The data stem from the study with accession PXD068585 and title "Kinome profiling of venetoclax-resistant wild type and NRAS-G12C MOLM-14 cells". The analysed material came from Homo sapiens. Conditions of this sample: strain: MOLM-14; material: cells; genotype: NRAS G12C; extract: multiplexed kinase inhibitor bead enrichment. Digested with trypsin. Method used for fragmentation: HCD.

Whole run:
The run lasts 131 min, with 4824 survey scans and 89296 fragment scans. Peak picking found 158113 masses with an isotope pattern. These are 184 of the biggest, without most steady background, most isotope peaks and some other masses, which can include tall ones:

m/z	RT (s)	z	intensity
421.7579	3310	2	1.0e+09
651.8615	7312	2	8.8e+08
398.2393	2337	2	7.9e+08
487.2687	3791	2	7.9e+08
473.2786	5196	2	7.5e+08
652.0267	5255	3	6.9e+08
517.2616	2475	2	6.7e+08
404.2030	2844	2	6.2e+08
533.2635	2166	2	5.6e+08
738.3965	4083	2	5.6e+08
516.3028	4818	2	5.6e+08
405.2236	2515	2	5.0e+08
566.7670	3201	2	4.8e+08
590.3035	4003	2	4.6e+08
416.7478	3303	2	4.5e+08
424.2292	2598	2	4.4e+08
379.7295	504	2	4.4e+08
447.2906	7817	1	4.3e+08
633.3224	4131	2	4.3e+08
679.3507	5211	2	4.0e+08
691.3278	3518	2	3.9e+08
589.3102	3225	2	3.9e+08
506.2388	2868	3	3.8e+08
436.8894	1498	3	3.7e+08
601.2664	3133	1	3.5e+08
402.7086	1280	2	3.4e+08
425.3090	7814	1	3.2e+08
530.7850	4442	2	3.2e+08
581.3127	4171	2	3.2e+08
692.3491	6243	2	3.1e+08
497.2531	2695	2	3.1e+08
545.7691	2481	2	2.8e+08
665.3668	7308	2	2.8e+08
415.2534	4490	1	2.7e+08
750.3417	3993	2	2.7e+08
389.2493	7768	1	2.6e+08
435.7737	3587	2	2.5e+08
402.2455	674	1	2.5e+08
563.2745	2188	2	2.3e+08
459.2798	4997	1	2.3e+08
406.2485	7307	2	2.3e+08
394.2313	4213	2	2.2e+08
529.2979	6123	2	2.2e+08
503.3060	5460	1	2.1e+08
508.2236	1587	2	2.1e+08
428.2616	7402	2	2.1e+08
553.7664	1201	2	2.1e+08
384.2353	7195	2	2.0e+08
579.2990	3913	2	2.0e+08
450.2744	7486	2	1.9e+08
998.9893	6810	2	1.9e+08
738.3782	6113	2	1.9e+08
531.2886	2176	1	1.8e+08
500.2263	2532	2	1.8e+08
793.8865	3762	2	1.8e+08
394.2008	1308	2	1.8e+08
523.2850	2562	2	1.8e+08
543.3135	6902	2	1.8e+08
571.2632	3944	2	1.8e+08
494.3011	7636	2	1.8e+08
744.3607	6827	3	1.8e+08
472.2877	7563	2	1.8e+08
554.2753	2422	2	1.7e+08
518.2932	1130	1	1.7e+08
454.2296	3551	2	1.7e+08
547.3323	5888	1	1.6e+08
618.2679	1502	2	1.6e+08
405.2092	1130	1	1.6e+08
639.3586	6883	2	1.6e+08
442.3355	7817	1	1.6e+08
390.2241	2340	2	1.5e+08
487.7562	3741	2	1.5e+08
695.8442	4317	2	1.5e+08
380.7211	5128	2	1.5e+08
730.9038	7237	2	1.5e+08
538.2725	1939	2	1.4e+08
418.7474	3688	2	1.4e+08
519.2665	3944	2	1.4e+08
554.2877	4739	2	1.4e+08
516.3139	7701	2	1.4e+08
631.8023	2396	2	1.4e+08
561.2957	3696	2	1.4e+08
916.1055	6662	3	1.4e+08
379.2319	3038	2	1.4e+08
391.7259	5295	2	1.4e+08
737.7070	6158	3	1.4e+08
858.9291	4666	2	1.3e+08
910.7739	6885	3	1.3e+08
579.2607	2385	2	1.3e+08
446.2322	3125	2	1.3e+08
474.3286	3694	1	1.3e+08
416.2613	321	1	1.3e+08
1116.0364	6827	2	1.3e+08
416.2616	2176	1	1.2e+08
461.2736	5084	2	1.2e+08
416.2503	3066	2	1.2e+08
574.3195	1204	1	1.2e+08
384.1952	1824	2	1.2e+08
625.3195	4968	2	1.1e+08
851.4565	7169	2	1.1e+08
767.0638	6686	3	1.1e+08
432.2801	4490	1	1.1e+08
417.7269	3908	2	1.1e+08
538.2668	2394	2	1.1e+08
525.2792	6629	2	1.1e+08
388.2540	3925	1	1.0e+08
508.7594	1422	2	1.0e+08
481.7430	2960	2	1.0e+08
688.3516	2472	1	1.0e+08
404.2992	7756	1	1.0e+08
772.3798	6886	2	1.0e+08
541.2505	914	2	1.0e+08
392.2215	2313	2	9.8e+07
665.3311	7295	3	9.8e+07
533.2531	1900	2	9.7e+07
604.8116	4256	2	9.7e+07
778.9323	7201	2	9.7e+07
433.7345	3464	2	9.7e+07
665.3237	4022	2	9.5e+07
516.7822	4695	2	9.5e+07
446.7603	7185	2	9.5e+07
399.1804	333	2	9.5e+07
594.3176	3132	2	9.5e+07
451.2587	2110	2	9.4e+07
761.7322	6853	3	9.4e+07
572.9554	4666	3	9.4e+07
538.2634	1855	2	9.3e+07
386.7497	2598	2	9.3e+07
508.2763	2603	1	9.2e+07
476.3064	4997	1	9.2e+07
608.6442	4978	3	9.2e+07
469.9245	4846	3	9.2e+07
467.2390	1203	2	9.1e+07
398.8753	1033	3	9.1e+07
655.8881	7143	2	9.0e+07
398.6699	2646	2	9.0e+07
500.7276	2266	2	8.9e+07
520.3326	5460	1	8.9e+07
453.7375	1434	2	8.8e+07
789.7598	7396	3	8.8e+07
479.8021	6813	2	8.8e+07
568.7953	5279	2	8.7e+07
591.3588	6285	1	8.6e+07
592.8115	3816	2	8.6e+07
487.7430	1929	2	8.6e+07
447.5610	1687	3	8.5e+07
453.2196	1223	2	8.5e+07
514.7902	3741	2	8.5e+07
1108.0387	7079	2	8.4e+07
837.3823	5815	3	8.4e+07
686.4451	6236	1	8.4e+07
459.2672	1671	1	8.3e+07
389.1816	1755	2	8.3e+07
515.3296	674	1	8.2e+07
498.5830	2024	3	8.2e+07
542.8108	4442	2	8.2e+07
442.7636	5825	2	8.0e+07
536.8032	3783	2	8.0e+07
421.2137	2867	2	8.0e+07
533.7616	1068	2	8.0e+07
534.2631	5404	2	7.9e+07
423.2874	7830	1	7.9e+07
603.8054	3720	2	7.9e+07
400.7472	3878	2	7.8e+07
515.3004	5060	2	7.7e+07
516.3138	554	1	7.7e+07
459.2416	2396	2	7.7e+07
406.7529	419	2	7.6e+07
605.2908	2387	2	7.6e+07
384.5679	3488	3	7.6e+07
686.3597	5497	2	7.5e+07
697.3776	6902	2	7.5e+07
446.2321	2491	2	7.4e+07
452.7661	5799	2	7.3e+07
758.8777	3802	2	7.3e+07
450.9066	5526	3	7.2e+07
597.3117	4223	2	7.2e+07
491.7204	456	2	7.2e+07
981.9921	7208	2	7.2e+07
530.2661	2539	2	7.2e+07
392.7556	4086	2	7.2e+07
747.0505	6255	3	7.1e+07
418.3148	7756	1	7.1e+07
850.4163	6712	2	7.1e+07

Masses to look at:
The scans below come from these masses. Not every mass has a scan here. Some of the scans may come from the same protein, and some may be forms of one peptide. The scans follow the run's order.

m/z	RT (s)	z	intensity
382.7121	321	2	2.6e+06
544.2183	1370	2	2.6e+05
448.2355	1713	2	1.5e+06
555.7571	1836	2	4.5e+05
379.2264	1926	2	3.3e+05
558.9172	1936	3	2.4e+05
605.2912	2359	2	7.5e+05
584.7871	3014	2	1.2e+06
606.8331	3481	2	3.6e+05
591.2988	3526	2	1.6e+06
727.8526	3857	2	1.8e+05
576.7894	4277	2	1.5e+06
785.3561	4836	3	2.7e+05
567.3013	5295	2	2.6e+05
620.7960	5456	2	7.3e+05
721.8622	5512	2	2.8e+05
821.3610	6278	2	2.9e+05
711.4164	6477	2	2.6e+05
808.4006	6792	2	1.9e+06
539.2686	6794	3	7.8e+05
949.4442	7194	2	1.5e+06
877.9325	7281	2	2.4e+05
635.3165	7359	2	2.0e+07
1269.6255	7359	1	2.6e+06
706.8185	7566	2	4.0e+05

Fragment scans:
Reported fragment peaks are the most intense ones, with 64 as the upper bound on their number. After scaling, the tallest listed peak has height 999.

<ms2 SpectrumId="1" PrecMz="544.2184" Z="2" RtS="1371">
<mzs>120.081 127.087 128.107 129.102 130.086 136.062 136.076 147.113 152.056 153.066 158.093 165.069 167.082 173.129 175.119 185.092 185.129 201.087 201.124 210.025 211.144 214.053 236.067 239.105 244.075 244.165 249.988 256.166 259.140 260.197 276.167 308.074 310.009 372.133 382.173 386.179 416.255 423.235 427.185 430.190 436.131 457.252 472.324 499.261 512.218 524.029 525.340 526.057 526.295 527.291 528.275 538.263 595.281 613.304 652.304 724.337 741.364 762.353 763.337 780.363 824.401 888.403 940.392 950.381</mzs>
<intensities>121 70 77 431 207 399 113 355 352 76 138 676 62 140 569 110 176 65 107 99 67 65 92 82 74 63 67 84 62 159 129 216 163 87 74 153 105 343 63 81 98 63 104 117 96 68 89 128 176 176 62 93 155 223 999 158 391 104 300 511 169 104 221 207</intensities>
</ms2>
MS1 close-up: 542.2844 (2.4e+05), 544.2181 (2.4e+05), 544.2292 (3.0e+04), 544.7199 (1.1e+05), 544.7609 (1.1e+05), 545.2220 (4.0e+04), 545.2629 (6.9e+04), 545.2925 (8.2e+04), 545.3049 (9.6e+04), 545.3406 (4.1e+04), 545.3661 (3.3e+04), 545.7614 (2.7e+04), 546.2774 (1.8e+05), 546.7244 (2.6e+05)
Peaks accounted for: y6 = 652.304, y1 = 175.119, y7 = 780.363, y3 = 423.235, y7-17 = 763.337, y8 = 940.392, b2 = 308.074, y5 = 595.281, y1-17 = 158.093, y2 = 276.167, Imm-F = 120.081, y7-18 = 762.353, b3 = 436.131, parent-64(2+) = 512.218, y4 = 538.263, b3-64 = 372.133, b2-64 = 244.075, y7-17(2+) = 382.173, y2-17 = 259.140
Top hit: M(+15.99)C(+57.02)QGGDFTR (high, 99%)
Protein: Peptidyl-prolyl cis-trans isomerase A (PPIA, P62937) (or a close relative)

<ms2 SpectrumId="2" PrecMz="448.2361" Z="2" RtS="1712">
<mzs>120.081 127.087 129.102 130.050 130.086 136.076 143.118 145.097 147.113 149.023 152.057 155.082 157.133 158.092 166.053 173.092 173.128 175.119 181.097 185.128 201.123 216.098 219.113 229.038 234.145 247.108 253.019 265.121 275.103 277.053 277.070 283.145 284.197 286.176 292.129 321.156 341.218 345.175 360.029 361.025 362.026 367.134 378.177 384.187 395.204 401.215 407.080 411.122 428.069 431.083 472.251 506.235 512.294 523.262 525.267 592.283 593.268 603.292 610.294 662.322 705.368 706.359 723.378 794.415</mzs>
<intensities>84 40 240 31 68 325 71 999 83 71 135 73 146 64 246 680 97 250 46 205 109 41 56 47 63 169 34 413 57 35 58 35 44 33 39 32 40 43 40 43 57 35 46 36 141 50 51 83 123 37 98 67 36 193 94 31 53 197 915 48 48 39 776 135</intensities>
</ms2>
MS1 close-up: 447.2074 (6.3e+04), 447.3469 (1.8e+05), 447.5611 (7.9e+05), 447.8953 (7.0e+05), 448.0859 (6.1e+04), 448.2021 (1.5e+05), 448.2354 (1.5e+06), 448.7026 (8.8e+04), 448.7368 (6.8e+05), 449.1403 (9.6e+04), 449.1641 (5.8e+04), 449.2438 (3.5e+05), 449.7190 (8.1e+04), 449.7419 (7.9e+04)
Peaks accounted for: a2 = 145.097, y5 = 610.294, y6 = 723.378, b2 = 173.092, Imm-Y = 136.076, y1 = 175.119, int. AL = 185.128, y4 = 523.262, int. AL-28 = 157.133, y3 = 395.204, y7 = 794.415, int. LS = 201.123, int. LS-28 = 173.128, b2-18 = 155.082, y4-17 = 506.235, y1-17 = 158.092, y5-17 = 593.268, y6-18 = 705.368, y3-17 = 378.177, int. SQ = 216.098, b3 = 286.176, y2-17 = 321.156, y5-18 = 592.283
Top hit: TALSQGYR (high, 99%)
Protein: Tyrosine-protein kinase Lyn (LYN, P07948)

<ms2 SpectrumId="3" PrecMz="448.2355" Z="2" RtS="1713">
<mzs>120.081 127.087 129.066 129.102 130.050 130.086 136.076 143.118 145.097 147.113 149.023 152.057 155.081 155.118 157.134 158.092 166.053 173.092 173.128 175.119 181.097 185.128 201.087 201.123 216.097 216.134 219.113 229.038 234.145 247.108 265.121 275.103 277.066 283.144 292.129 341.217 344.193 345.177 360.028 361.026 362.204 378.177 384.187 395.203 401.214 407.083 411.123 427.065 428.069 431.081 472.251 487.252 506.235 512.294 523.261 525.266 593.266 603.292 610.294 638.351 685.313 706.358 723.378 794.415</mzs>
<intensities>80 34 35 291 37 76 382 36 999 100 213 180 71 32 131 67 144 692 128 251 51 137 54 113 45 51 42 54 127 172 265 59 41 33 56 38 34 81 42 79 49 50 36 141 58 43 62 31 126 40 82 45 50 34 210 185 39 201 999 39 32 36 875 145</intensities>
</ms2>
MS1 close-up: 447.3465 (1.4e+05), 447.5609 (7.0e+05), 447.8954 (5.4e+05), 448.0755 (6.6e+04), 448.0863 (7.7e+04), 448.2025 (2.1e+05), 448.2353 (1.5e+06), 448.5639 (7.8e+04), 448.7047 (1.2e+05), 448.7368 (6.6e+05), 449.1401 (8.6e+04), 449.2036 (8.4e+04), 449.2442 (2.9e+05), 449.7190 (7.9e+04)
The same precursor as scan 2 and at about the same time. The peaks in common include scan 2's b2, y1, y3, y4, y5, y6 and y7.
Peaks accounted for: y5 = 610.294, a2 = 145.097, y6 = 723.378, b2 = 173.092, Imm-Y = 136.076, y1 = 175.119, y4 = 523.261, y7 = 794.415, y3 = 395.203, int. AL = 185.128, int. AL-28 = 157.134, int. LS-28 = 173.128, int. LS = 201.123, b2-18 = 155.081, y1-17 = 158.092, y3-17 = 378.177, y4-17 = 506.235, int. SQ = 216.097, y5-17 = 593.266, y6-17 = 706.358
Top hit: TALSQGYR (high, 99%)
Protein: Tyrosine-protein kinase Lyn (LYN, P07948)

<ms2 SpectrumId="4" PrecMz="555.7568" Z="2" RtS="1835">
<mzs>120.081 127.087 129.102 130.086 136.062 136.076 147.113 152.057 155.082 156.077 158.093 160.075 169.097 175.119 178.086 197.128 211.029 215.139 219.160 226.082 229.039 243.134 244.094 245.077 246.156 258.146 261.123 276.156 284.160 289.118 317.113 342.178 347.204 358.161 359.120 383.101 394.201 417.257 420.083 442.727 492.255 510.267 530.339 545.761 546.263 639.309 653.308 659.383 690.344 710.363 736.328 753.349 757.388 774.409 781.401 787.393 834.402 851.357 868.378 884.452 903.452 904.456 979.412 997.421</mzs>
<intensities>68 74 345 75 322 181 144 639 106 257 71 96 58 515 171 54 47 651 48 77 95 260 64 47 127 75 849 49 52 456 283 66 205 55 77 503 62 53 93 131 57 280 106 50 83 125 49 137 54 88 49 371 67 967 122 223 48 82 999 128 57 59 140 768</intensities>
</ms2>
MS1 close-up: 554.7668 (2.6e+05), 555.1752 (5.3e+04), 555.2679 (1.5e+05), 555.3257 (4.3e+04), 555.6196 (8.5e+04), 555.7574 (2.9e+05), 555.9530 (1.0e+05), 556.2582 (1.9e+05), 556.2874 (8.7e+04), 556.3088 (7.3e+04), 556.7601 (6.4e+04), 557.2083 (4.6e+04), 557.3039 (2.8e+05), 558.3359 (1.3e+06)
Peaks accounted for: y7 = 868.378, y8 = 997.421, a2 = 215.139, y1 = 175.119, y6 = 753.349, y4 = 510.267, b2 = 243.134, y3 = 347.204, Imm-Y = 136.076, y8-18 = 979.412, y2 = 246.156, y5 = 639.309, y7-17 = 851.357, int. EDN = 359.120, y1-17 = 158.093, y4-18 = 492.255, b3 = 358.161, y6-17 = 736.328
Top hit: IEDNEYTAR (high, 99%)
Protein: Tyrosine-protein kinase Lyn (LYN, P07948) (or a close relative)

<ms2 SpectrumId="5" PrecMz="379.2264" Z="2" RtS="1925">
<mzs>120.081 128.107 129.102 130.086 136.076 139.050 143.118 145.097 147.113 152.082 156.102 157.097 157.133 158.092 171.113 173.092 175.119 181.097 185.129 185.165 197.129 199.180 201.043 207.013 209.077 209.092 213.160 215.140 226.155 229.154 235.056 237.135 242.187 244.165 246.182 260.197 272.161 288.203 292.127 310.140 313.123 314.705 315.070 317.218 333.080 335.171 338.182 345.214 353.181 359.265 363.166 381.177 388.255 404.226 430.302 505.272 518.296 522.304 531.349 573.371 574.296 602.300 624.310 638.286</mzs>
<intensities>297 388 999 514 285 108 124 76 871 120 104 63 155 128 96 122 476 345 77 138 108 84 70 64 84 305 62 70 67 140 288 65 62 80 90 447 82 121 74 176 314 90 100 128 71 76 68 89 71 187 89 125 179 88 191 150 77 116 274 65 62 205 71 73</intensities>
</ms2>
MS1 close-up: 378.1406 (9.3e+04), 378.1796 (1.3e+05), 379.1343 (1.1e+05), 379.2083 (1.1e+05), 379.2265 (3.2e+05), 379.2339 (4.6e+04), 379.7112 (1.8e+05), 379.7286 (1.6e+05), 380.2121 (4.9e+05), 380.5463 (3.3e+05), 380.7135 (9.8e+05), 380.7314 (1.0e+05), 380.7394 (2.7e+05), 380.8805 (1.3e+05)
Peaks accounted for: y1-18 = 129.102, y1 = 147.113, y1-17 = 130.086, y2 = 260.197, b2-18 = 209.092, y5 = 531.349, y4 = 430.302, y3 = 359.265, b3-18 = 310.140, b4-18 = 381.177, y6(2+) = 314.705, int. TAV = 272.161, y2-18 = 242.187
Top hit: EPTAVLK (high, 99%)
Protein: HEAT repeat-containing protein 1 (HEATR1, Q9H583)

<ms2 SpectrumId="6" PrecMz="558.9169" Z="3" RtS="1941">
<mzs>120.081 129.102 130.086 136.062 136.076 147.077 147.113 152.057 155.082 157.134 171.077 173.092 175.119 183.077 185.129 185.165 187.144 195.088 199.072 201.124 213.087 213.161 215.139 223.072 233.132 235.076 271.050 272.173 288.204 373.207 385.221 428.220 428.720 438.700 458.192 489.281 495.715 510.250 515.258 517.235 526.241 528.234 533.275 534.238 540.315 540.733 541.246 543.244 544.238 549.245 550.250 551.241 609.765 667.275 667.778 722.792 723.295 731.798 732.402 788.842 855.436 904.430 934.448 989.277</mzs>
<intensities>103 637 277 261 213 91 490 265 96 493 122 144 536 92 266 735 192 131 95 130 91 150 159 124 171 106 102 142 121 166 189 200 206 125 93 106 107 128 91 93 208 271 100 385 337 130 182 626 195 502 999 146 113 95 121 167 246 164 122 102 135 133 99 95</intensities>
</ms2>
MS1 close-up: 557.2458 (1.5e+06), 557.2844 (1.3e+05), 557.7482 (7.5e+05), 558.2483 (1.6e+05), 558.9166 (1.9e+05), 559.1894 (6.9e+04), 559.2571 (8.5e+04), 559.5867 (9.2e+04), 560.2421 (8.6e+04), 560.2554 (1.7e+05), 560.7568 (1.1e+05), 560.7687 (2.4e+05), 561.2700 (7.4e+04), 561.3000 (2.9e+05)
Peaks accounted for: a2 = 185.165, y1-18 = 129.102, y1 = 147.113, y1-17 = 130.086, y12-18(2+) 13C = 723.295, Imm-Y = 136.076, y12-18(2+) = 722.792, y12(2+) = 731.798, b2 = 213.161, y2-17 = 201.124, y7 = 732.402, y11(2+) 13C = 667.778, y10(2+) = 609.765, y11(2+) = 667.275
Top hit: VIEDNEY(+79.97)TAREGAK (fairly high, 90%)
Protein: Tyrosine-protein kinase Lyn (LYN, P07948) (or a close relative)

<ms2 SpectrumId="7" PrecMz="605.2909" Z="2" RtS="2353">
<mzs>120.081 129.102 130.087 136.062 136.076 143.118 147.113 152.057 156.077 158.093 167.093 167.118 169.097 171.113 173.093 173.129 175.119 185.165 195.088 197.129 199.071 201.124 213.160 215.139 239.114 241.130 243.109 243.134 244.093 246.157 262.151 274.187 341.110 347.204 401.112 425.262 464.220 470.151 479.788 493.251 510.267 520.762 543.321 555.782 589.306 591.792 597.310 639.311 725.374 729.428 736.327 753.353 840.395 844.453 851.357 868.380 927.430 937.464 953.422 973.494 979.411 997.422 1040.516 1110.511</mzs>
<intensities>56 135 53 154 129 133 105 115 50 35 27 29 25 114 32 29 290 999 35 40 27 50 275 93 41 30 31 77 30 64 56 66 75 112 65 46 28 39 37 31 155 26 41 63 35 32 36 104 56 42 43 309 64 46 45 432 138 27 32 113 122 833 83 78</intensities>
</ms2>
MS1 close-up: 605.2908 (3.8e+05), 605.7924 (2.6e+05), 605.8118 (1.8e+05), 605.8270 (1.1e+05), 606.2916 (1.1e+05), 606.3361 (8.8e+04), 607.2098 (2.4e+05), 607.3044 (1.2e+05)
Against scan 4, the neutral mass is about 99.07 Da heavier. Recurring here: that scan's y1, y2, y3, y4, y5, y6, y7 and y8.
Peaks accounted for: a2 = 185.165, y8 = 997.422, y7 = 868.380, y6 = 753.353, y1 = 175.119, b2 = 213.160, y4 = 510.267, Imm-Y = 136.076, y8-18 = 979.411, y3 = 347.204, y5 = 639.311, int. IE-28 = 215.139, y9 = 1110.511, int. IE = 243.134, y2 = 246.157, y7-17 = 851.357, y6-17 = 736.327, y1-17 = 158.093, int. TA = 173.093, int. NE = 244.093
Top hit: VIEDNEYTAR (high, 99%)
Protein: Tyrosine-protein kinase Lyn (LYN, P07948) (or a close relative)

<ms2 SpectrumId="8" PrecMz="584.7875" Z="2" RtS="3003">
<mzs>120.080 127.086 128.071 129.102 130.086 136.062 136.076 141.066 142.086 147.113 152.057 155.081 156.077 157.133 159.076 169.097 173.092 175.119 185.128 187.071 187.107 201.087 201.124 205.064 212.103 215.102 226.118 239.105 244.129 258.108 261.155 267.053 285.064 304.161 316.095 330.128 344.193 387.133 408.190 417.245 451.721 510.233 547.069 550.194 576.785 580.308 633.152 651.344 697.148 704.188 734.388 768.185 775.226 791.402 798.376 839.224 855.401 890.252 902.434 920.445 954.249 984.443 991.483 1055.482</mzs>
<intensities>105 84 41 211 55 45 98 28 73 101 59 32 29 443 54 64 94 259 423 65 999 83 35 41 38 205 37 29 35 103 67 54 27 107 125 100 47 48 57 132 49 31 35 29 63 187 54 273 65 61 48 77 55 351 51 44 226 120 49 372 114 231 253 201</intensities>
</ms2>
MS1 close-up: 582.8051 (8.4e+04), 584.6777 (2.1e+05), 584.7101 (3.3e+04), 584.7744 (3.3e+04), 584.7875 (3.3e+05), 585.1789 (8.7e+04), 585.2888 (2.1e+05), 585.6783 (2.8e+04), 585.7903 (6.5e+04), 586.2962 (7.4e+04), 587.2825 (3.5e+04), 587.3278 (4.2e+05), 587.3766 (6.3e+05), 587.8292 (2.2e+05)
Peaks accounted for: a2 = 157.133, b2 = 185.128, y8-64 = 920.445, y7-64 = 791.402, y5 = 651.344, y1 = 175.119, y9-64 = 991.483, y8 = 984.443, y7 = 855.401, y9 = 1055.482, y4 = 580.308, y3 = 417.245, y2 = 304.161, int. AEG = 258.108, Imm-Y = 136.076, y6 = 798.376
Top hit: IAEGM(+15.99)AYIER (high, 99%)
Protein: Tyrosine-protein kinase Lyn (LYN, P07948) (or a close relative)

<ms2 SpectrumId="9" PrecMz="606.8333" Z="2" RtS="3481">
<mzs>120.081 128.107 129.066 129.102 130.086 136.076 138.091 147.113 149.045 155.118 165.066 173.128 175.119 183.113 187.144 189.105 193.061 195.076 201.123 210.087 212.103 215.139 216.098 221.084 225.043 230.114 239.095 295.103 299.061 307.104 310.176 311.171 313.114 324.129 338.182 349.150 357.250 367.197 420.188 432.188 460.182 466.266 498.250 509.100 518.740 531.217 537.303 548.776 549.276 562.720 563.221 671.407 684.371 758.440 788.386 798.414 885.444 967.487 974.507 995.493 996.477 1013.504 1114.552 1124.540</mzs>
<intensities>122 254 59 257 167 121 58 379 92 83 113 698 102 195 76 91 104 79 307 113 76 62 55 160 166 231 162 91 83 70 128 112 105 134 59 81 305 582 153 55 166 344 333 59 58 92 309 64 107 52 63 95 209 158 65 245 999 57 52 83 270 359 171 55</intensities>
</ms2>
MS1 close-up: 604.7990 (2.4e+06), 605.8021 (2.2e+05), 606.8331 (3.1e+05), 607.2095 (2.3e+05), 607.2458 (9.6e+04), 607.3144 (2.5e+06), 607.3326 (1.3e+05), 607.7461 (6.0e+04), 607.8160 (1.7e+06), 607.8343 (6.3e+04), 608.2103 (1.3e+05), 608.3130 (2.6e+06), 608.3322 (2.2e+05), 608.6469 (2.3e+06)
Peaks accounted for: nothing assigned
Top hit: not identified
Some peaks fit a peptide that may have been co-isolated: VTQSNFAVGYK [z=2] - y1 = 147.113, b2 = 201.123, y2 = 310.176, y3 = 367.197, y4 = 466.266, y5 = 537.303, y6 = 684.371, y7 = 798.414, y8 = 885.444, y9 = 1013.504, y10 = 1114.552

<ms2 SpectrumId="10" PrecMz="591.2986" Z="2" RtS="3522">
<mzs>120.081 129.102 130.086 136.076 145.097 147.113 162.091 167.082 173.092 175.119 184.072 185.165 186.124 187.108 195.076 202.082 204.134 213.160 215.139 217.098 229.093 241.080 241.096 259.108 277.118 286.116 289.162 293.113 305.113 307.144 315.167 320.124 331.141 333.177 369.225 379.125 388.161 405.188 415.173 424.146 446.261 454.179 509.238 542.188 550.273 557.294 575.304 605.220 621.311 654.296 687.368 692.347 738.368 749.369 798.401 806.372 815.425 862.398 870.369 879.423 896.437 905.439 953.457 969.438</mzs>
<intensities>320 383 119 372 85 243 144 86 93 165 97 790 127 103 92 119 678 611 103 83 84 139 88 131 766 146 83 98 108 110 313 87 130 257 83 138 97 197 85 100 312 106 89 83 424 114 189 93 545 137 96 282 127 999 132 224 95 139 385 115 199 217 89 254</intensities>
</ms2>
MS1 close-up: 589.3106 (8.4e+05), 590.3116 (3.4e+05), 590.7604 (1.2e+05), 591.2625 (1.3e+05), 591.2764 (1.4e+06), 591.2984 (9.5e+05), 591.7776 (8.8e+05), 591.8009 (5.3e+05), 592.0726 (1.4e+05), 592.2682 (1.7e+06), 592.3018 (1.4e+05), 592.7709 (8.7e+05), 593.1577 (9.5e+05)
Peaks accounted for: a2 = 185.165, b2 = 213.160, y7 = 870.369, y1-18 = 129.102, y8 = 969.438, y1 = 147.113, y7-64 = 806.372, y8-64 = 905.439, y5 = 654.296, y1-17 = 130.086, y2 = 307.144, y3 = 454.179
Top hit: VLVSESLM(+15.99)C(+57.02)K (high, 99%)
Protein: Tyrosine-protein kinase Lyn (LYN, P07948)

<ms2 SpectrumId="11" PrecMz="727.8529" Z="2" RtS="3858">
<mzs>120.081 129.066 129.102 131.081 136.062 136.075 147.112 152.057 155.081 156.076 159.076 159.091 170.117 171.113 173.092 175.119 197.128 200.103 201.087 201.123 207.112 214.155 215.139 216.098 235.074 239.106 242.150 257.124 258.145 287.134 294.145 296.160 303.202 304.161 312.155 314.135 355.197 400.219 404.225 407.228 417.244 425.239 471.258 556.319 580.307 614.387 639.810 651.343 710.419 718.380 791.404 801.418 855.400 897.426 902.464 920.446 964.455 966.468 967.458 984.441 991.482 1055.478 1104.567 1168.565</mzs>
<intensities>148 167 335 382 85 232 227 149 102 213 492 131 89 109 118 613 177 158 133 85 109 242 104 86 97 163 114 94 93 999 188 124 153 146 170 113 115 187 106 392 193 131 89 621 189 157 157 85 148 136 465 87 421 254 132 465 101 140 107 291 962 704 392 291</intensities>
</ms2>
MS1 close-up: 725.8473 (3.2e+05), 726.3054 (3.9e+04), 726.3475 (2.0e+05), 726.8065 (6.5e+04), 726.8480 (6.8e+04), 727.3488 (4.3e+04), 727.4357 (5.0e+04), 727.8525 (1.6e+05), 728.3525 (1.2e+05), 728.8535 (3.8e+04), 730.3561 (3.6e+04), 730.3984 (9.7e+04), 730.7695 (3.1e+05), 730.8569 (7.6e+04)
Relative to scan 8, this peptide measures about 286.13 Da heavier. Shared peaks include scan 8's y1, y2, y3, y4, y5, y7, y8 and y9. Moved by the same mass: scan 8's b2 to 471.258 (b5 here).
Peaks accounted for: b3 = 287.134, y9-64 = 991.482, y9 = 1055.478, y1 = 175.119, b2 = 159.076, y7-64 = 791.404, y8-64 = 920.446, y7 = 855.400, y10-64 = 1104.567, a2 = 131.081, y8 = 984.441, y10 = 1168.565, Imm-Y = 136.075, y3 = 417.244, y4 = 580.307, b4 = 400.219, y11-18(2+) = 639.810, y2 = 304.161, b5 = 471.258, y5 = 651.343
Top hit: SAQIAEGM(+15.99)AYIER (high, 99%)
Protein: Tyrosine-protein kinase Lyn (LYN, P07948) (or a close relative)

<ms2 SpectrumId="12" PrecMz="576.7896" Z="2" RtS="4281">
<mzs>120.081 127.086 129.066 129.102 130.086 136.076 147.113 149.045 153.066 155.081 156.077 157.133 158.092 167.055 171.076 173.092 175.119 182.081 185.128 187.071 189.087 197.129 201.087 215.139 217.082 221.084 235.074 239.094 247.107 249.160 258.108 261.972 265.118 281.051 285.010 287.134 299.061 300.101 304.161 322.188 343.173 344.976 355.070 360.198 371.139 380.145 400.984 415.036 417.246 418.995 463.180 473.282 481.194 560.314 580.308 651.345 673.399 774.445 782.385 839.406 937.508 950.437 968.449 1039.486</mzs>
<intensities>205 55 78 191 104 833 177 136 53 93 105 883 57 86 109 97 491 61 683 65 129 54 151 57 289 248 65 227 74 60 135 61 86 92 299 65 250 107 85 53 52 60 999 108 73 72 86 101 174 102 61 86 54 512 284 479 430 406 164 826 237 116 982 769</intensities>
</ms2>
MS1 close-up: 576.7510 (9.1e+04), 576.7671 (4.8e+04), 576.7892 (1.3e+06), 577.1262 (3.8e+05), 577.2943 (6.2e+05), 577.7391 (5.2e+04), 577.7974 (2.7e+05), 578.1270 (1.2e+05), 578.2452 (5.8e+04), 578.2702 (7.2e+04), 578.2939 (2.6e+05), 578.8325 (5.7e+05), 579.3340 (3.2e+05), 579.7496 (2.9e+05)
Against scan 8, this peptide measures about 16.00 Da lighter. Recurring here: that scan's b2, y1, y2, y3, y4 and y5. Moved by the same mass: scan 8's y6 to 782.385, y7 to 839.406, y8 to 968.449, y9 to 1039.486.
Peaks accounted for: y8 = 968.449, a2 = 157.133, Imm-Y = 136.076, y7 = 839.406, y9 = 1039.486, b2 = 185.128, y1 = 175.119, y5 = 651.345, y4 = 580.308, y3 = 417.246, y6 = 782.385, int. AE = 201.087, int. AEG = 258.108, y8-18 = 950.437, int. AE-28 = 173.092, y2 = 304.161, int. EG = 187.071, y2-17 = 287.134, y1-17 = 158.092
Top hit: IAEGMAYIER (high, 99%)
Protein: Tyrosine-protein kinase Lyn (LYN, P07948) (or a close relative)

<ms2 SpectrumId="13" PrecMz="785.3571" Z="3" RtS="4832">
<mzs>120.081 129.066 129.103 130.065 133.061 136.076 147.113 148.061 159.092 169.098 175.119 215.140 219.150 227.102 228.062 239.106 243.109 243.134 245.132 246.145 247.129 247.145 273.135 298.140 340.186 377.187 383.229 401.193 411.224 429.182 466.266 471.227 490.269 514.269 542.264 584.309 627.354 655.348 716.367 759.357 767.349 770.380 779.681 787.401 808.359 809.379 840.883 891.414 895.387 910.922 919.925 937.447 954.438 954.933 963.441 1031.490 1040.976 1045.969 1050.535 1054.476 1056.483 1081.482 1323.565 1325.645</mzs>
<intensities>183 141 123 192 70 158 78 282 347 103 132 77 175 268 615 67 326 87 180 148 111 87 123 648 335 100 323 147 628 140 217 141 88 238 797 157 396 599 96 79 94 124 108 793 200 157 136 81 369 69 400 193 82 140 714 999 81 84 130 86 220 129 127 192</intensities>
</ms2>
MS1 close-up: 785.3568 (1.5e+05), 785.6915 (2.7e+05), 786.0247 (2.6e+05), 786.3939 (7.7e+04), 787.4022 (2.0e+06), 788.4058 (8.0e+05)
Peaks accounted for: nothing assigned
Top hit: none found

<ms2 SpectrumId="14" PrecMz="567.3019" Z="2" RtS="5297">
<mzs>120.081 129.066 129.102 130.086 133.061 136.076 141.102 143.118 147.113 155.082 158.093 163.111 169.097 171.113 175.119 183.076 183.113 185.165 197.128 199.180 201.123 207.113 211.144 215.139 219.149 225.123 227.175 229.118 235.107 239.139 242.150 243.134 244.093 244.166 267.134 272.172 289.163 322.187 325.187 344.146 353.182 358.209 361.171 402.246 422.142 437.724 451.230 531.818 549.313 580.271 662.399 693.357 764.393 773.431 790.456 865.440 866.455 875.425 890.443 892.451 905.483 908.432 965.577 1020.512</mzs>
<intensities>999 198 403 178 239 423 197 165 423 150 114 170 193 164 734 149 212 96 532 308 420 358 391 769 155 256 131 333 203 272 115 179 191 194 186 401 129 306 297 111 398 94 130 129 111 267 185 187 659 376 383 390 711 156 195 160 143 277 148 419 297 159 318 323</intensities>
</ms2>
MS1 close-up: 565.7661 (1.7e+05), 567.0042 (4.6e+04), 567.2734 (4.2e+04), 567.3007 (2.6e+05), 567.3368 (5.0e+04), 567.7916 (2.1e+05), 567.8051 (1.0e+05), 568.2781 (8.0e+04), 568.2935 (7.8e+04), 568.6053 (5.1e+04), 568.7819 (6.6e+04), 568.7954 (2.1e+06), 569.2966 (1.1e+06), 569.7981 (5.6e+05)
Peaks accounted for: Imm-F = 120.081, y1 = 175.119, y4 = 549.313, a2 = 201.123, y5 = 662.399, b2 = 229.118, y8 = 1020.512, y7 = 905.483, y6 = 790.456, y6-17 = 773.431, y2 = 289.163, y3 = 402.246, y1-17 = 158.093, b3 = 344.146
Top hit: LDDQIFLNR (high, 99%)
Protein: Regulatory-associated protein of mTOR (RPTOR, Q8N122)

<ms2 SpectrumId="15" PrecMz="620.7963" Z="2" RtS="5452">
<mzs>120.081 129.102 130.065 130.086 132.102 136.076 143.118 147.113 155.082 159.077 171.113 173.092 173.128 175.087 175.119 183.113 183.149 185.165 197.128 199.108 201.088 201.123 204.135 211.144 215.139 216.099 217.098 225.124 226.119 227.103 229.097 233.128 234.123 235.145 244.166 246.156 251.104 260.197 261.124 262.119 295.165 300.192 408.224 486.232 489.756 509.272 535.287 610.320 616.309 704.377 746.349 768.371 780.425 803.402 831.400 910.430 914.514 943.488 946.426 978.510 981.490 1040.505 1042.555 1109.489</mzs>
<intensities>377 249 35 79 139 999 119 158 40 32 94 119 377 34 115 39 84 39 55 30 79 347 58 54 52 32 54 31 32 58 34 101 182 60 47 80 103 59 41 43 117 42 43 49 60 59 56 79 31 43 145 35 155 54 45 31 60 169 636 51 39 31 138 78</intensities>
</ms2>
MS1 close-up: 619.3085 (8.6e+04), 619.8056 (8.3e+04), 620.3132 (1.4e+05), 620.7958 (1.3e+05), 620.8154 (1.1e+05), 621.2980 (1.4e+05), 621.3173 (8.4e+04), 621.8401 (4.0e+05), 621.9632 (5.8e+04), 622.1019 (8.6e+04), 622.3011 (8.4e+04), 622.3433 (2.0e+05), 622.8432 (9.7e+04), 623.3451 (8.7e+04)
Peaks accounted for: Imm-Y = 136.076, b8 = 946.426, Imm-F = 120.081, y1 = 132.102, a2 = 173.092, y2 = 295.165, b2 = 201.088, b9 = 1109.489, a7 = 803.402, b4 = 486.232, b7 = 831.400, y8 = 1040.505
Top hit: AEERPTFDYL (high, 98%)
Protein: Tyrosine-protein kinase Lyn (LYN, P07948)

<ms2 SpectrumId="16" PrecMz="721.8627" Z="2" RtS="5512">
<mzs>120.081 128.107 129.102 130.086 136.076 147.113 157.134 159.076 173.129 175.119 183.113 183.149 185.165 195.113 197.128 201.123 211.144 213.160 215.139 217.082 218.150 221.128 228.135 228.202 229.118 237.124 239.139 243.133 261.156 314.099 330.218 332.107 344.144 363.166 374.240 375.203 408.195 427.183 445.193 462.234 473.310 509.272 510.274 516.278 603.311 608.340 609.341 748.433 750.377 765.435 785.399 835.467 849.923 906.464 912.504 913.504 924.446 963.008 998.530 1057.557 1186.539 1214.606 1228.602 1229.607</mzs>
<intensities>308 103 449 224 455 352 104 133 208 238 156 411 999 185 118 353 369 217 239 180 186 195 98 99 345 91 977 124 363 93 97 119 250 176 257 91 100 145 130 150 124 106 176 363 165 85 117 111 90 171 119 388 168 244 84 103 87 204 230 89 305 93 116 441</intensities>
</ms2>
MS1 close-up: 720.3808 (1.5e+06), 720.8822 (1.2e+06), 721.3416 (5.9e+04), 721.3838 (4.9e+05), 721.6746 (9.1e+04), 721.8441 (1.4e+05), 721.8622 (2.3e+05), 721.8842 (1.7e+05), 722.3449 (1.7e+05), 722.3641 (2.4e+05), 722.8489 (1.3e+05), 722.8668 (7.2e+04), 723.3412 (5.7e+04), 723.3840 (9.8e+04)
Peaks accounted for: Imm-Y = 136.076, y1-18 = 129.102, y7 = 835.467, y2 = 261.156, a2 = 201.123, y1 = 147.113, b2 = 229.118, Imm-F = 120.081, y3 = 374.240, b3 = 344.144, y8 = 998.530, y1-17 = 130.086, int. SFQ = 363.166, int. SFQV = 462.234, b4-18 = 427.183, b4 = 445.193, y4 = 473.310, int. DDT = 332.107, y6 = 748.433, y10 = 1214.606, int. DDT-18 = 314.099, int. FQV = 375.203
Top hit: LDDTYSFQVINK (high, 99%)
Protein: HEAT repeat-containing protein 1 (HEATR1, Q9H583)

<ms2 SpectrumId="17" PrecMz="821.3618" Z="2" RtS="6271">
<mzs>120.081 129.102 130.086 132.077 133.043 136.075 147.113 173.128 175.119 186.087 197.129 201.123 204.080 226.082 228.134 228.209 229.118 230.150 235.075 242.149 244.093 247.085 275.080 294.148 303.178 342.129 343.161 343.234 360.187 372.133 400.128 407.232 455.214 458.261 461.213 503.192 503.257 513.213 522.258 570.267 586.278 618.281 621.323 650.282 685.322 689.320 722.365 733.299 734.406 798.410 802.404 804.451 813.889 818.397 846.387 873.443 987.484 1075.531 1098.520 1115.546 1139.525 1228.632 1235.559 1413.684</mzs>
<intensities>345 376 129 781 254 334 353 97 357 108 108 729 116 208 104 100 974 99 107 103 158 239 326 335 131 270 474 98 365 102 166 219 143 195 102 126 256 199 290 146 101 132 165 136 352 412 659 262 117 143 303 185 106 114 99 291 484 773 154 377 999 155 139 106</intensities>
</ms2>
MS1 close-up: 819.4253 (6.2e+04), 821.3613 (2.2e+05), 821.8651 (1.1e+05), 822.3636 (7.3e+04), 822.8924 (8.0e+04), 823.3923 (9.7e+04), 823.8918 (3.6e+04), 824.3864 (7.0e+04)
Peaks accounted for: y9 = 1139.525, b2 = 229.118, y9-64 = 1075.531, a2 = 201.123, b3 = 343.161, y1-18 = 129.102, y1 = 147.113, y5 = 685.322, y2 = 294.148, Imm-Y = 136.075, y4 = 522.258, int. PDE = 342.129, int. PDELYD = 733.299, Imm-C(cam) = 133.043, y3 = 407.232, y4-64 = 458.261, y5-64 = 621.323, y9(2+) = 570.267, int. PDEL = 455.214, y6 = 798.410, y10-64 = 1235.559, y10(2+) = 650.282, y10-64(2+) = 618.281, y1-17 = 130.086, b4 = 503.192, y6-64 = 734.406, int. NC(+57.02)P = 372.133, y2-64 = 230.150, y3-64 = 343.234
Top hit: VENC(+57.02)PDELYDIM(+15.99)K (high, 99%)
Protein: Tyrosine-protein kinase Lyn (LYN, P07948)

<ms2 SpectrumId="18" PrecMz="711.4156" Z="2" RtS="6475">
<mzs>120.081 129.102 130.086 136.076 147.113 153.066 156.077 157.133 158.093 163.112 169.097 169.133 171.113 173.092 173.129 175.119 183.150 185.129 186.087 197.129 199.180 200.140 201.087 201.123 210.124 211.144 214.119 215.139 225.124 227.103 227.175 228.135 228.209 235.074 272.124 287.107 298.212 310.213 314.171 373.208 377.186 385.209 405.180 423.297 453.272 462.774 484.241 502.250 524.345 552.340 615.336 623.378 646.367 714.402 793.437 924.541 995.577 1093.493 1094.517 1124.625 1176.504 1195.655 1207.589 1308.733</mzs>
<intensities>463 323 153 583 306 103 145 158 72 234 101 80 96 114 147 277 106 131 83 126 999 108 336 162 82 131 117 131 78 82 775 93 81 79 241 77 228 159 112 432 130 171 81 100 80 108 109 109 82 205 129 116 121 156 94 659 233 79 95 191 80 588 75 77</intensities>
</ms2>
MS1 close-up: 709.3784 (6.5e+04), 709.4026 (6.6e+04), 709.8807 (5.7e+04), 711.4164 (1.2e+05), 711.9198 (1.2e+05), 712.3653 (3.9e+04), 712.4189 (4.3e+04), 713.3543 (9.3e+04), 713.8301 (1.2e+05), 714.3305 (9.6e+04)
Peaks accounted for: a2 = 199.180, b2 = 227.175, y8 = 924.541, y11 = 1195.655, y3 = 373.208, int. AE = 201.087, y1-18 = 129.102, y1 = 147.113, int. AEA = 272.124, y9 = 995.577, b3 = 298.212, int. PLVLE = 552.340, y10 = 1124.625, int. LAEA = 385.209, int. PLV = 310.213, int. LA-28 = 157.133, y6 = 714.402, y1-17 = 130.086, int. LA = 185.129, int. PL = 211.144, y5 = 615.336, y12-17(2+) = 646.367, int. AE-28 = 173.092, int. LAE = 314.171, y4-18 = 484.241, y4 = 502.250, y8(2+) = 462.774, int. PL-28 = 183.150, int. AP = 169.097, int. PLVL = 423.297, int. EP = 227.103, y12 = 1308.733
Top hit: LLAEAPLVLEPEK (high, 99%)
Protein: Adhesion G protein-coupled receptor E2 (ADGRE2, Q9UHX3)

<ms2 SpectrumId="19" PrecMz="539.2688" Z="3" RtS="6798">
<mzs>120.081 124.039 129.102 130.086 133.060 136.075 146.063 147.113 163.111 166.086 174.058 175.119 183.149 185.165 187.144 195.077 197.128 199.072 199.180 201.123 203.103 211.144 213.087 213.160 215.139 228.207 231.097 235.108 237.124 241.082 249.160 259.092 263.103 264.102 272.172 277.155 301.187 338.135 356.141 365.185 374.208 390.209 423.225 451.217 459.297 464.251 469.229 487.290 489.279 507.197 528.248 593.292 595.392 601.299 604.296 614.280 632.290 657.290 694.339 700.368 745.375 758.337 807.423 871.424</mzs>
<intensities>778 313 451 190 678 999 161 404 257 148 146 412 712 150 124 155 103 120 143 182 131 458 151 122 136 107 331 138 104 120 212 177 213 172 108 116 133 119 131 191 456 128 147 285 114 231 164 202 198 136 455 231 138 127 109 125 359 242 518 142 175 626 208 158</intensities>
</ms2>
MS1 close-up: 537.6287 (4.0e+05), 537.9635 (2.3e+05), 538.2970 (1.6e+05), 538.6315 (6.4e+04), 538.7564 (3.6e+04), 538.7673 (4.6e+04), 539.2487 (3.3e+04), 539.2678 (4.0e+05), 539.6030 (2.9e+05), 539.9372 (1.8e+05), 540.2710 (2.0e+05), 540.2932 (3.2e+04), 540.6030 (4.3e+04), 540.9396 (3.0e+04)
Peaks accounted for: Imm-Y = 136.075, y6 = 758.337, y6-64 = 694.339, int. PIY = 374.208, y4 = 528.248, y1-18 = 129.102, y1 = 147.113, b5 = 632.290, a2 = 231.097, b4-18 = 451.217, y5 = 657.290, y4-64 = 464.251, y5-64 = 593.292, y7-64 = 807.423, int. PIYI = 487.290, y3 = 365.185, y1-17 = 130.086, y2-17 = 201.123, b2 = 259.092, b6 = 745.375, b4 = 469.229, y7 = 871.424, y3-64 = 301.187, b3 = 356.141, b5-18 = 614.280, b2-18 = 241.082, b3-18 = 338.135, a5 = 604.296
Top hit: EEPIYIITEYM(+15.99)AK (high, 99%)
Protein: Tyrosine-protein kinase Lyn (LYN, P07948)

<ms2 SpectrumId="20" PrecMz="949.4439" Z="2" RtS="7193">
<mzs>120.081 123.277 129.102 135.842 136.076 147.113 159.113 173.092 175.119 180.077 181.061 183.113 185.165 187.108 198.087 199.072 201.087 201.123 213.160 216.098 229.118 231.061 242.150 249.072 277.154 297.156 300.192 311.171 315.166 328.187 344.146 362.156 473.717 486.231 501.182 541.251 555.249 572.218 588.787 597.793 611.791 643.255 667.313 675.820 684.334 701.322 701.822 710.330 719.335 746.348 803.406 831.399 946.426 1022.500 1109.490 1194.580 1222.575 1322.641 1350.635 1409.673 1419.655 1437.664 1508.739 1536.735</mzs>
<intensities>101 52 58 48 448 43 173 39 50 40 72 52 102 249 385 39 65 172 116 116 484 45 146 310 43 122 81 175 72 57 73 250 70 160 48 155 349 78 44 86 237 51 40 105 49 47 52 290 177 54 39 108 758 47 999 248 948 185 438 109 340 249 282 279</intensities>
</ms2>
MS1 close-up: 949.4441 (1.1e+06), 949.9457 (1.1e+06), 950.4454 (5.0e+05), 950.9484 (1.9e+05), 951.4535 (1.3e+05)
Relative to scan 15, the neutral mass is about 657.30 Da heavier. The peaks in common include that scan's b2, b4, b7, b8 and b9.
Peaks accounted for: b9 = 1109.490, b10 = 1222.575, b8 = 946.426, int. LD = 229.118, Imm-Y = 136.076, b11 = 1350.635, int. QS-18 = 198.087, b9(2+) = 555.249, b12-18 = 1419.655, y2 = 249.072, b12-18(2+) = 710.330, a13 = 1508.739, b13 = 1536.735, y3 = 362.156, int. SV = 187.108, b12 = 1437.664, a10 = 1194.580, b10(2+) = 611.791, a11 = 1322.641, b12(2+) = 719.335, int. SV-28 = 159.113, int. LD-28 = 201.123, b4 = 486.231, int. LQ = 242.150, int. QSV-18 = 297.156, int. QS = 216.098, int. VL = 213.160, a12 = 1409.673, b7 = 831.399, b11(2+) = 675.820, int. VL-28 = 185.165, Imm-F = 120.081, int. SVL = 300.192, y3-18 = 344.146, int. QSV = 315.166, b8(2+) = 473.717, b2 = 201.087, int. VLD = 328.187, b6 = 684.334, y2-18 = 231.061, int. YL = 277.154, a7 = 803.406, a2 = 173.092
Top hit: AEERPTFDYLQSVLDD (high, 99%)
Protein: Tyrosine-protein kinase Lyn (LYN, P07948)

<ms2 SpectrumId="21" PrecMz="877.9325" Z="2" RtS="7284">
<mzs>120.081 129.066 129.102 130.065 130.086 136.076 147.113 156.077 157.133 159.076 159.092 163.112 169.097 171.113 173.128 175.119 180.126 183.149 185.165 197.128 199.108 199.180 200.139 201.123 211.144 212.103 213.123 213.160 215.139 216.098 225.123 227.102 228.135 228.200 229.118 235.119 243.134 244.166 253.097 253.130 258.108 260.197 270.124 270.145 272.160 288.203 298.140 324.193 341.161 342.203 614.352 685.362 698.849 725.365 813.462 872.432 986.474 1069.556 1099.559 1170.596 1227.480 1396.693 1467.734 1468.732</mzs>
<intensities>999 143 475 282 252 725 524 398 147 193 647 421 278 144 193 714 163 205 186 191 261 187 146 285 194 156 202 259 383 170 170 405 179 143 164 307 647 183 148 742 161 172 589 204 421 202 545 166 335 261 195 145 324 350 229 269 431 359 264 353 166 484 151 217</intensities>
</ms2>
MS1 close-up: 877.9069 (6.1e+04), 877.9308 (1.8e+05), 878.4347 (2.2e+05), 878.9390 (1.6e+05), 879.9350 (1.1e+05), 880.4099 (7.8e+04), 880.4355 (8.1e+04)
Peaks accounted for: Imm-F = 120.081, Imm-W = 159.092, b2-18 = 270.124, int. APE = 298.140, y1 = 147.113, y12 = 1396.693, y1-18 = 129.102, y8 = 986.474, y10 = 1170.596, y6 = 725.365, b3-18 = 341.161, y12(2+) = 698.849, y7 = 872.432, y9 = 1099.559, y1-17 = 130.086, y13 13C = 1468.732, int. TAP = 270.145, y2 = 260.197, y13 = 1467.734
Top hit: WTAPEAINFGC(+57.02)FTIK (high, 99%)
Protein: Tyrosine-protein kinase Lyn (LYN, P07948)

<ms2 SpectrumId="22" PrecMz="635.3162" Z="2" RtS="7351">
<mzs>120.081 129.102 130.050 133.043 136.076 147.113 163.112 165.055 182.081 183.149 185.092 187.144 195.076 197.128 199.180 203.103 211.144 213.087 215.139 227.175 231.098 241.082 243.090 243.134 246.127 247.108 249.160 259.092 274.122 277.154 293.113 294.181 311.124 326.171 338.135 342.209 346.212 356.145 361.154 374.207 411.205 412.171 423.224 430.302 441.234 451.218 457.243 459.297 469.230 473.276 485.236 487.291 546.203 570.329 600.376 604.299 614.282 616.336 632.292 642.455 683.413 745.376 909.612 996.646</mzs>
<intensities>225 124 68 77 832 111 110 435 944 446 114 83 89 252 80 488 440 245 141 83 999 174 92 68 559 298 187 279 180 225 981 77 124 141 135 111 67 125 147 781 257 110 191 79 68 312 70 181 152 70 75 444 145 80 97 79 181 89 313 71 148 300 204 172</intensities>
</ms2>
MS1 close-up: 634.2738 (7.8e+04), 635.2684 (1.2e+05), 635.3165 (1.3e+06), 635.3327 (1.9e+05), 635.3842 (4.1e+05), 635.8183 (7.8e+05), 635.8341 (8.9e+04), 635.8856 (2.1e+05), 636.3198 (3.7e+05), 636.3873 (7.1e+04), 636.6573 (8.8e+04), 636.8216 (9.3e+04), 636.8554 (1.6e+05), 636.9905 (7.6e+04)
Relative to scan 19, the neutral mass is about 346.17 Da lighter. Recurring here: that scan's b2, b3, b4, b5 and b6. Moved by the same mass: that scan's y4 to 182.081 (y1 here), y5 to 311.124 (y2 here), y6 to 412.171 (y3 here).
Peaks accounted for: a2 = 231.098, y2-18 = 293.113, y1 = 182.081, Imm-Y = 136.076, int. PIY = 374.207, int. PIYI = 487.291, b5 = 632.292, b4-18 = 451.218, b6 = 745.376, b2 = 259.092, b5-18 = 614.282, b2-18 = 241.082, b4 = 469.230, b3-18 = 338.135, b3 = 356.145, y2 = 311.124, y3 = 412.171, int. PIYII = 600.376, a5 = 604.299, a4 = 441.234
Top hit: EEPIYIITEY (high, 99%)
Protein: Tyrosine-protein kinase Lyn (LYN, P07948)

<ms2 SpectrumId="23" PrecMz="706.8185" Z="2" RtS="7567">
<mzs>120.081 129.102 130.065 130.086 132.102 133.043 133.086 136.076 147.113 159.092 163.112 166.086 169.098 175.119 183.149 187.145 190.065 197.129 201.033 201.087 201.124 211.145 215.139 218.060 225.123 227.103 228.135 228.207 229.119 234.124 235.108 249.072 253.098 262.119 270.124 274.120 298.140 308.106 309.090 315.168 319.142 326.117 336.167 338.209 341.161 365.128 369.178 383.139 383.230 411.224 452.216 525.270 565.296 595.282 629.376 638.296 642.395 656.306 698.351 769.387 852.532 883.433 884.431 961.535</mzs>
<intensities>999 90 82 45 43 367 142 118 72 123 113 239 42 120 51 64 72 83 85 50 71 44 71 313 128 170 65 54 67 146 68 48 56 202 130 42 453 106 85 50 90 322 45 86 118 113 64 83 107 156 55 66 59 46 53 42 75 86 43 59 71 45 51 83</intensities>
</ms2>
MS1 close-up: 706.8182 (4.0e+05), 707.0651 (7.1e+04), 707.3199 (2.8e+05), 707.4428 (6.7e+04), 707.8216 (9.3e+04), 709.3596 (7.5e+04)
Peaks accounted for: Imm-F = 120.081, int. APE = 298.140, Imm-C(cam) = 133.043, y2 = 326.117, y1 = 166.086, int. PEAI = 411.224, b2-18 = 270.124, Imm-W = 159.092, b3-18 = 341.161, y3-18 = 365.128, y2-18 = 308.106, int. NFG = 319.142, b6 = 656.306, y3 = 383.139, int. PEAIN = 525.270, int. APEA = 369.178, b7 = 769.387, b8 = 883.433, b6-18 = 638.296
Top hit: WTAPEAINFGC(+57.02)F (high, 99%)
Protein: Tyrosine-protein kinase Lyn (LYN, P07948)

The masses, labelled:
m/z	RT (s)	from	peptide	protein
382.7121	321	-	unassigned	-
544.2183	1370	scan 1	M(+15.99)C(+57.02)QGGDFTR	PPIA (or a close relative)
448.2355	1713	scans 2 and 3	TALSQGYR	LYN
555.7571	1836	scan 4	IEDNEYTAR	LYN (or a close relative)
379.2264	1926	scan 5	EPTAVLK	HEATR1
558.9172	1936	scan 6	VIEDNEY(+79.97)TAREGAK	LYN (or a close relative)
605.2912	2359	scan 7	VIEDNEYTAR	LYN (or a close relative)
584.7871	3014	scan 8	IAEGM(+15.99)AYIER	LYN (or a close relative)
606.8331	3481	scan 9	unassigned	-
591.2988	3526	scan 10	VLVSESLM(+15.99)C(+57.02)K	LYN
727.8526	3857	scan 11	SAQIAEGM(+15.99)AYIER	LYN (or a close relative)
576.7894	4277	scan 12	IAEGMAYIER	LYN (or a close relative)
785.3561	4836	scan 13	unassigned	-
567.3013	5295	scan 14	LDDQIFLNR	RPTOR
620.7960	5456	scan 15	AEERPTFDYL	LYN
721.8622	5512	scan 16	LDDTYSFQVINK	HEATR1
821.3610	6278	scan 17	VENC(+57.02)PDELYDIM(+15.99)K	LYN
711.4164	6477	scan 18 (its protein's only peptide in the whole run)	LLAEAPLVLEPEK	ADGRE2 (rests on one peptide)
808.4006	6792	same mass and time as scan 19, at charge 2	EEPIYIITEYM(+15.99)AK	LYN
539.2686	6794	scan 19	EEPIYIITEYM(+15.99)AK	LYN
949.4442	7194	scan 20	AEERPTFDYLQSVLDD	LYN
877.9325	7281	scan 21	WTAPEAINFGC(+57.02)FTIK	LYN
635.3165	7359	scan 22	EEPIYIITEY	LYN
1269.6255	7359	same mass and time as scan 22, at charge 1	EEPIYIITEY	LYN
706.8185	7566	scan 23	WTAPEAINFGC(+57.02)F	LYN

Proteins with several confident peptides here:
- Scans 2, 3, 4, 6, 7, 8, 10, 11, 12, 15, 17, 19, 20, 21, 22 and 23: 14 peptides of Tyrosine-protein kinase Lyn (LYN, P07948). These scans cover residues 312-324, 348-360, 373-382, 391-404, 409-423, 454-461, 465-477 and 484-499 of its 512 residues. 5 of the peptides could also come from a close relative.
- Scans 5 and 16: 2 peptides of HEAT repeat-containing protein 1 (HEATR1, Q9H583). These scans cover residues 1048-1054 and 1337-1348 of its 2144 residues.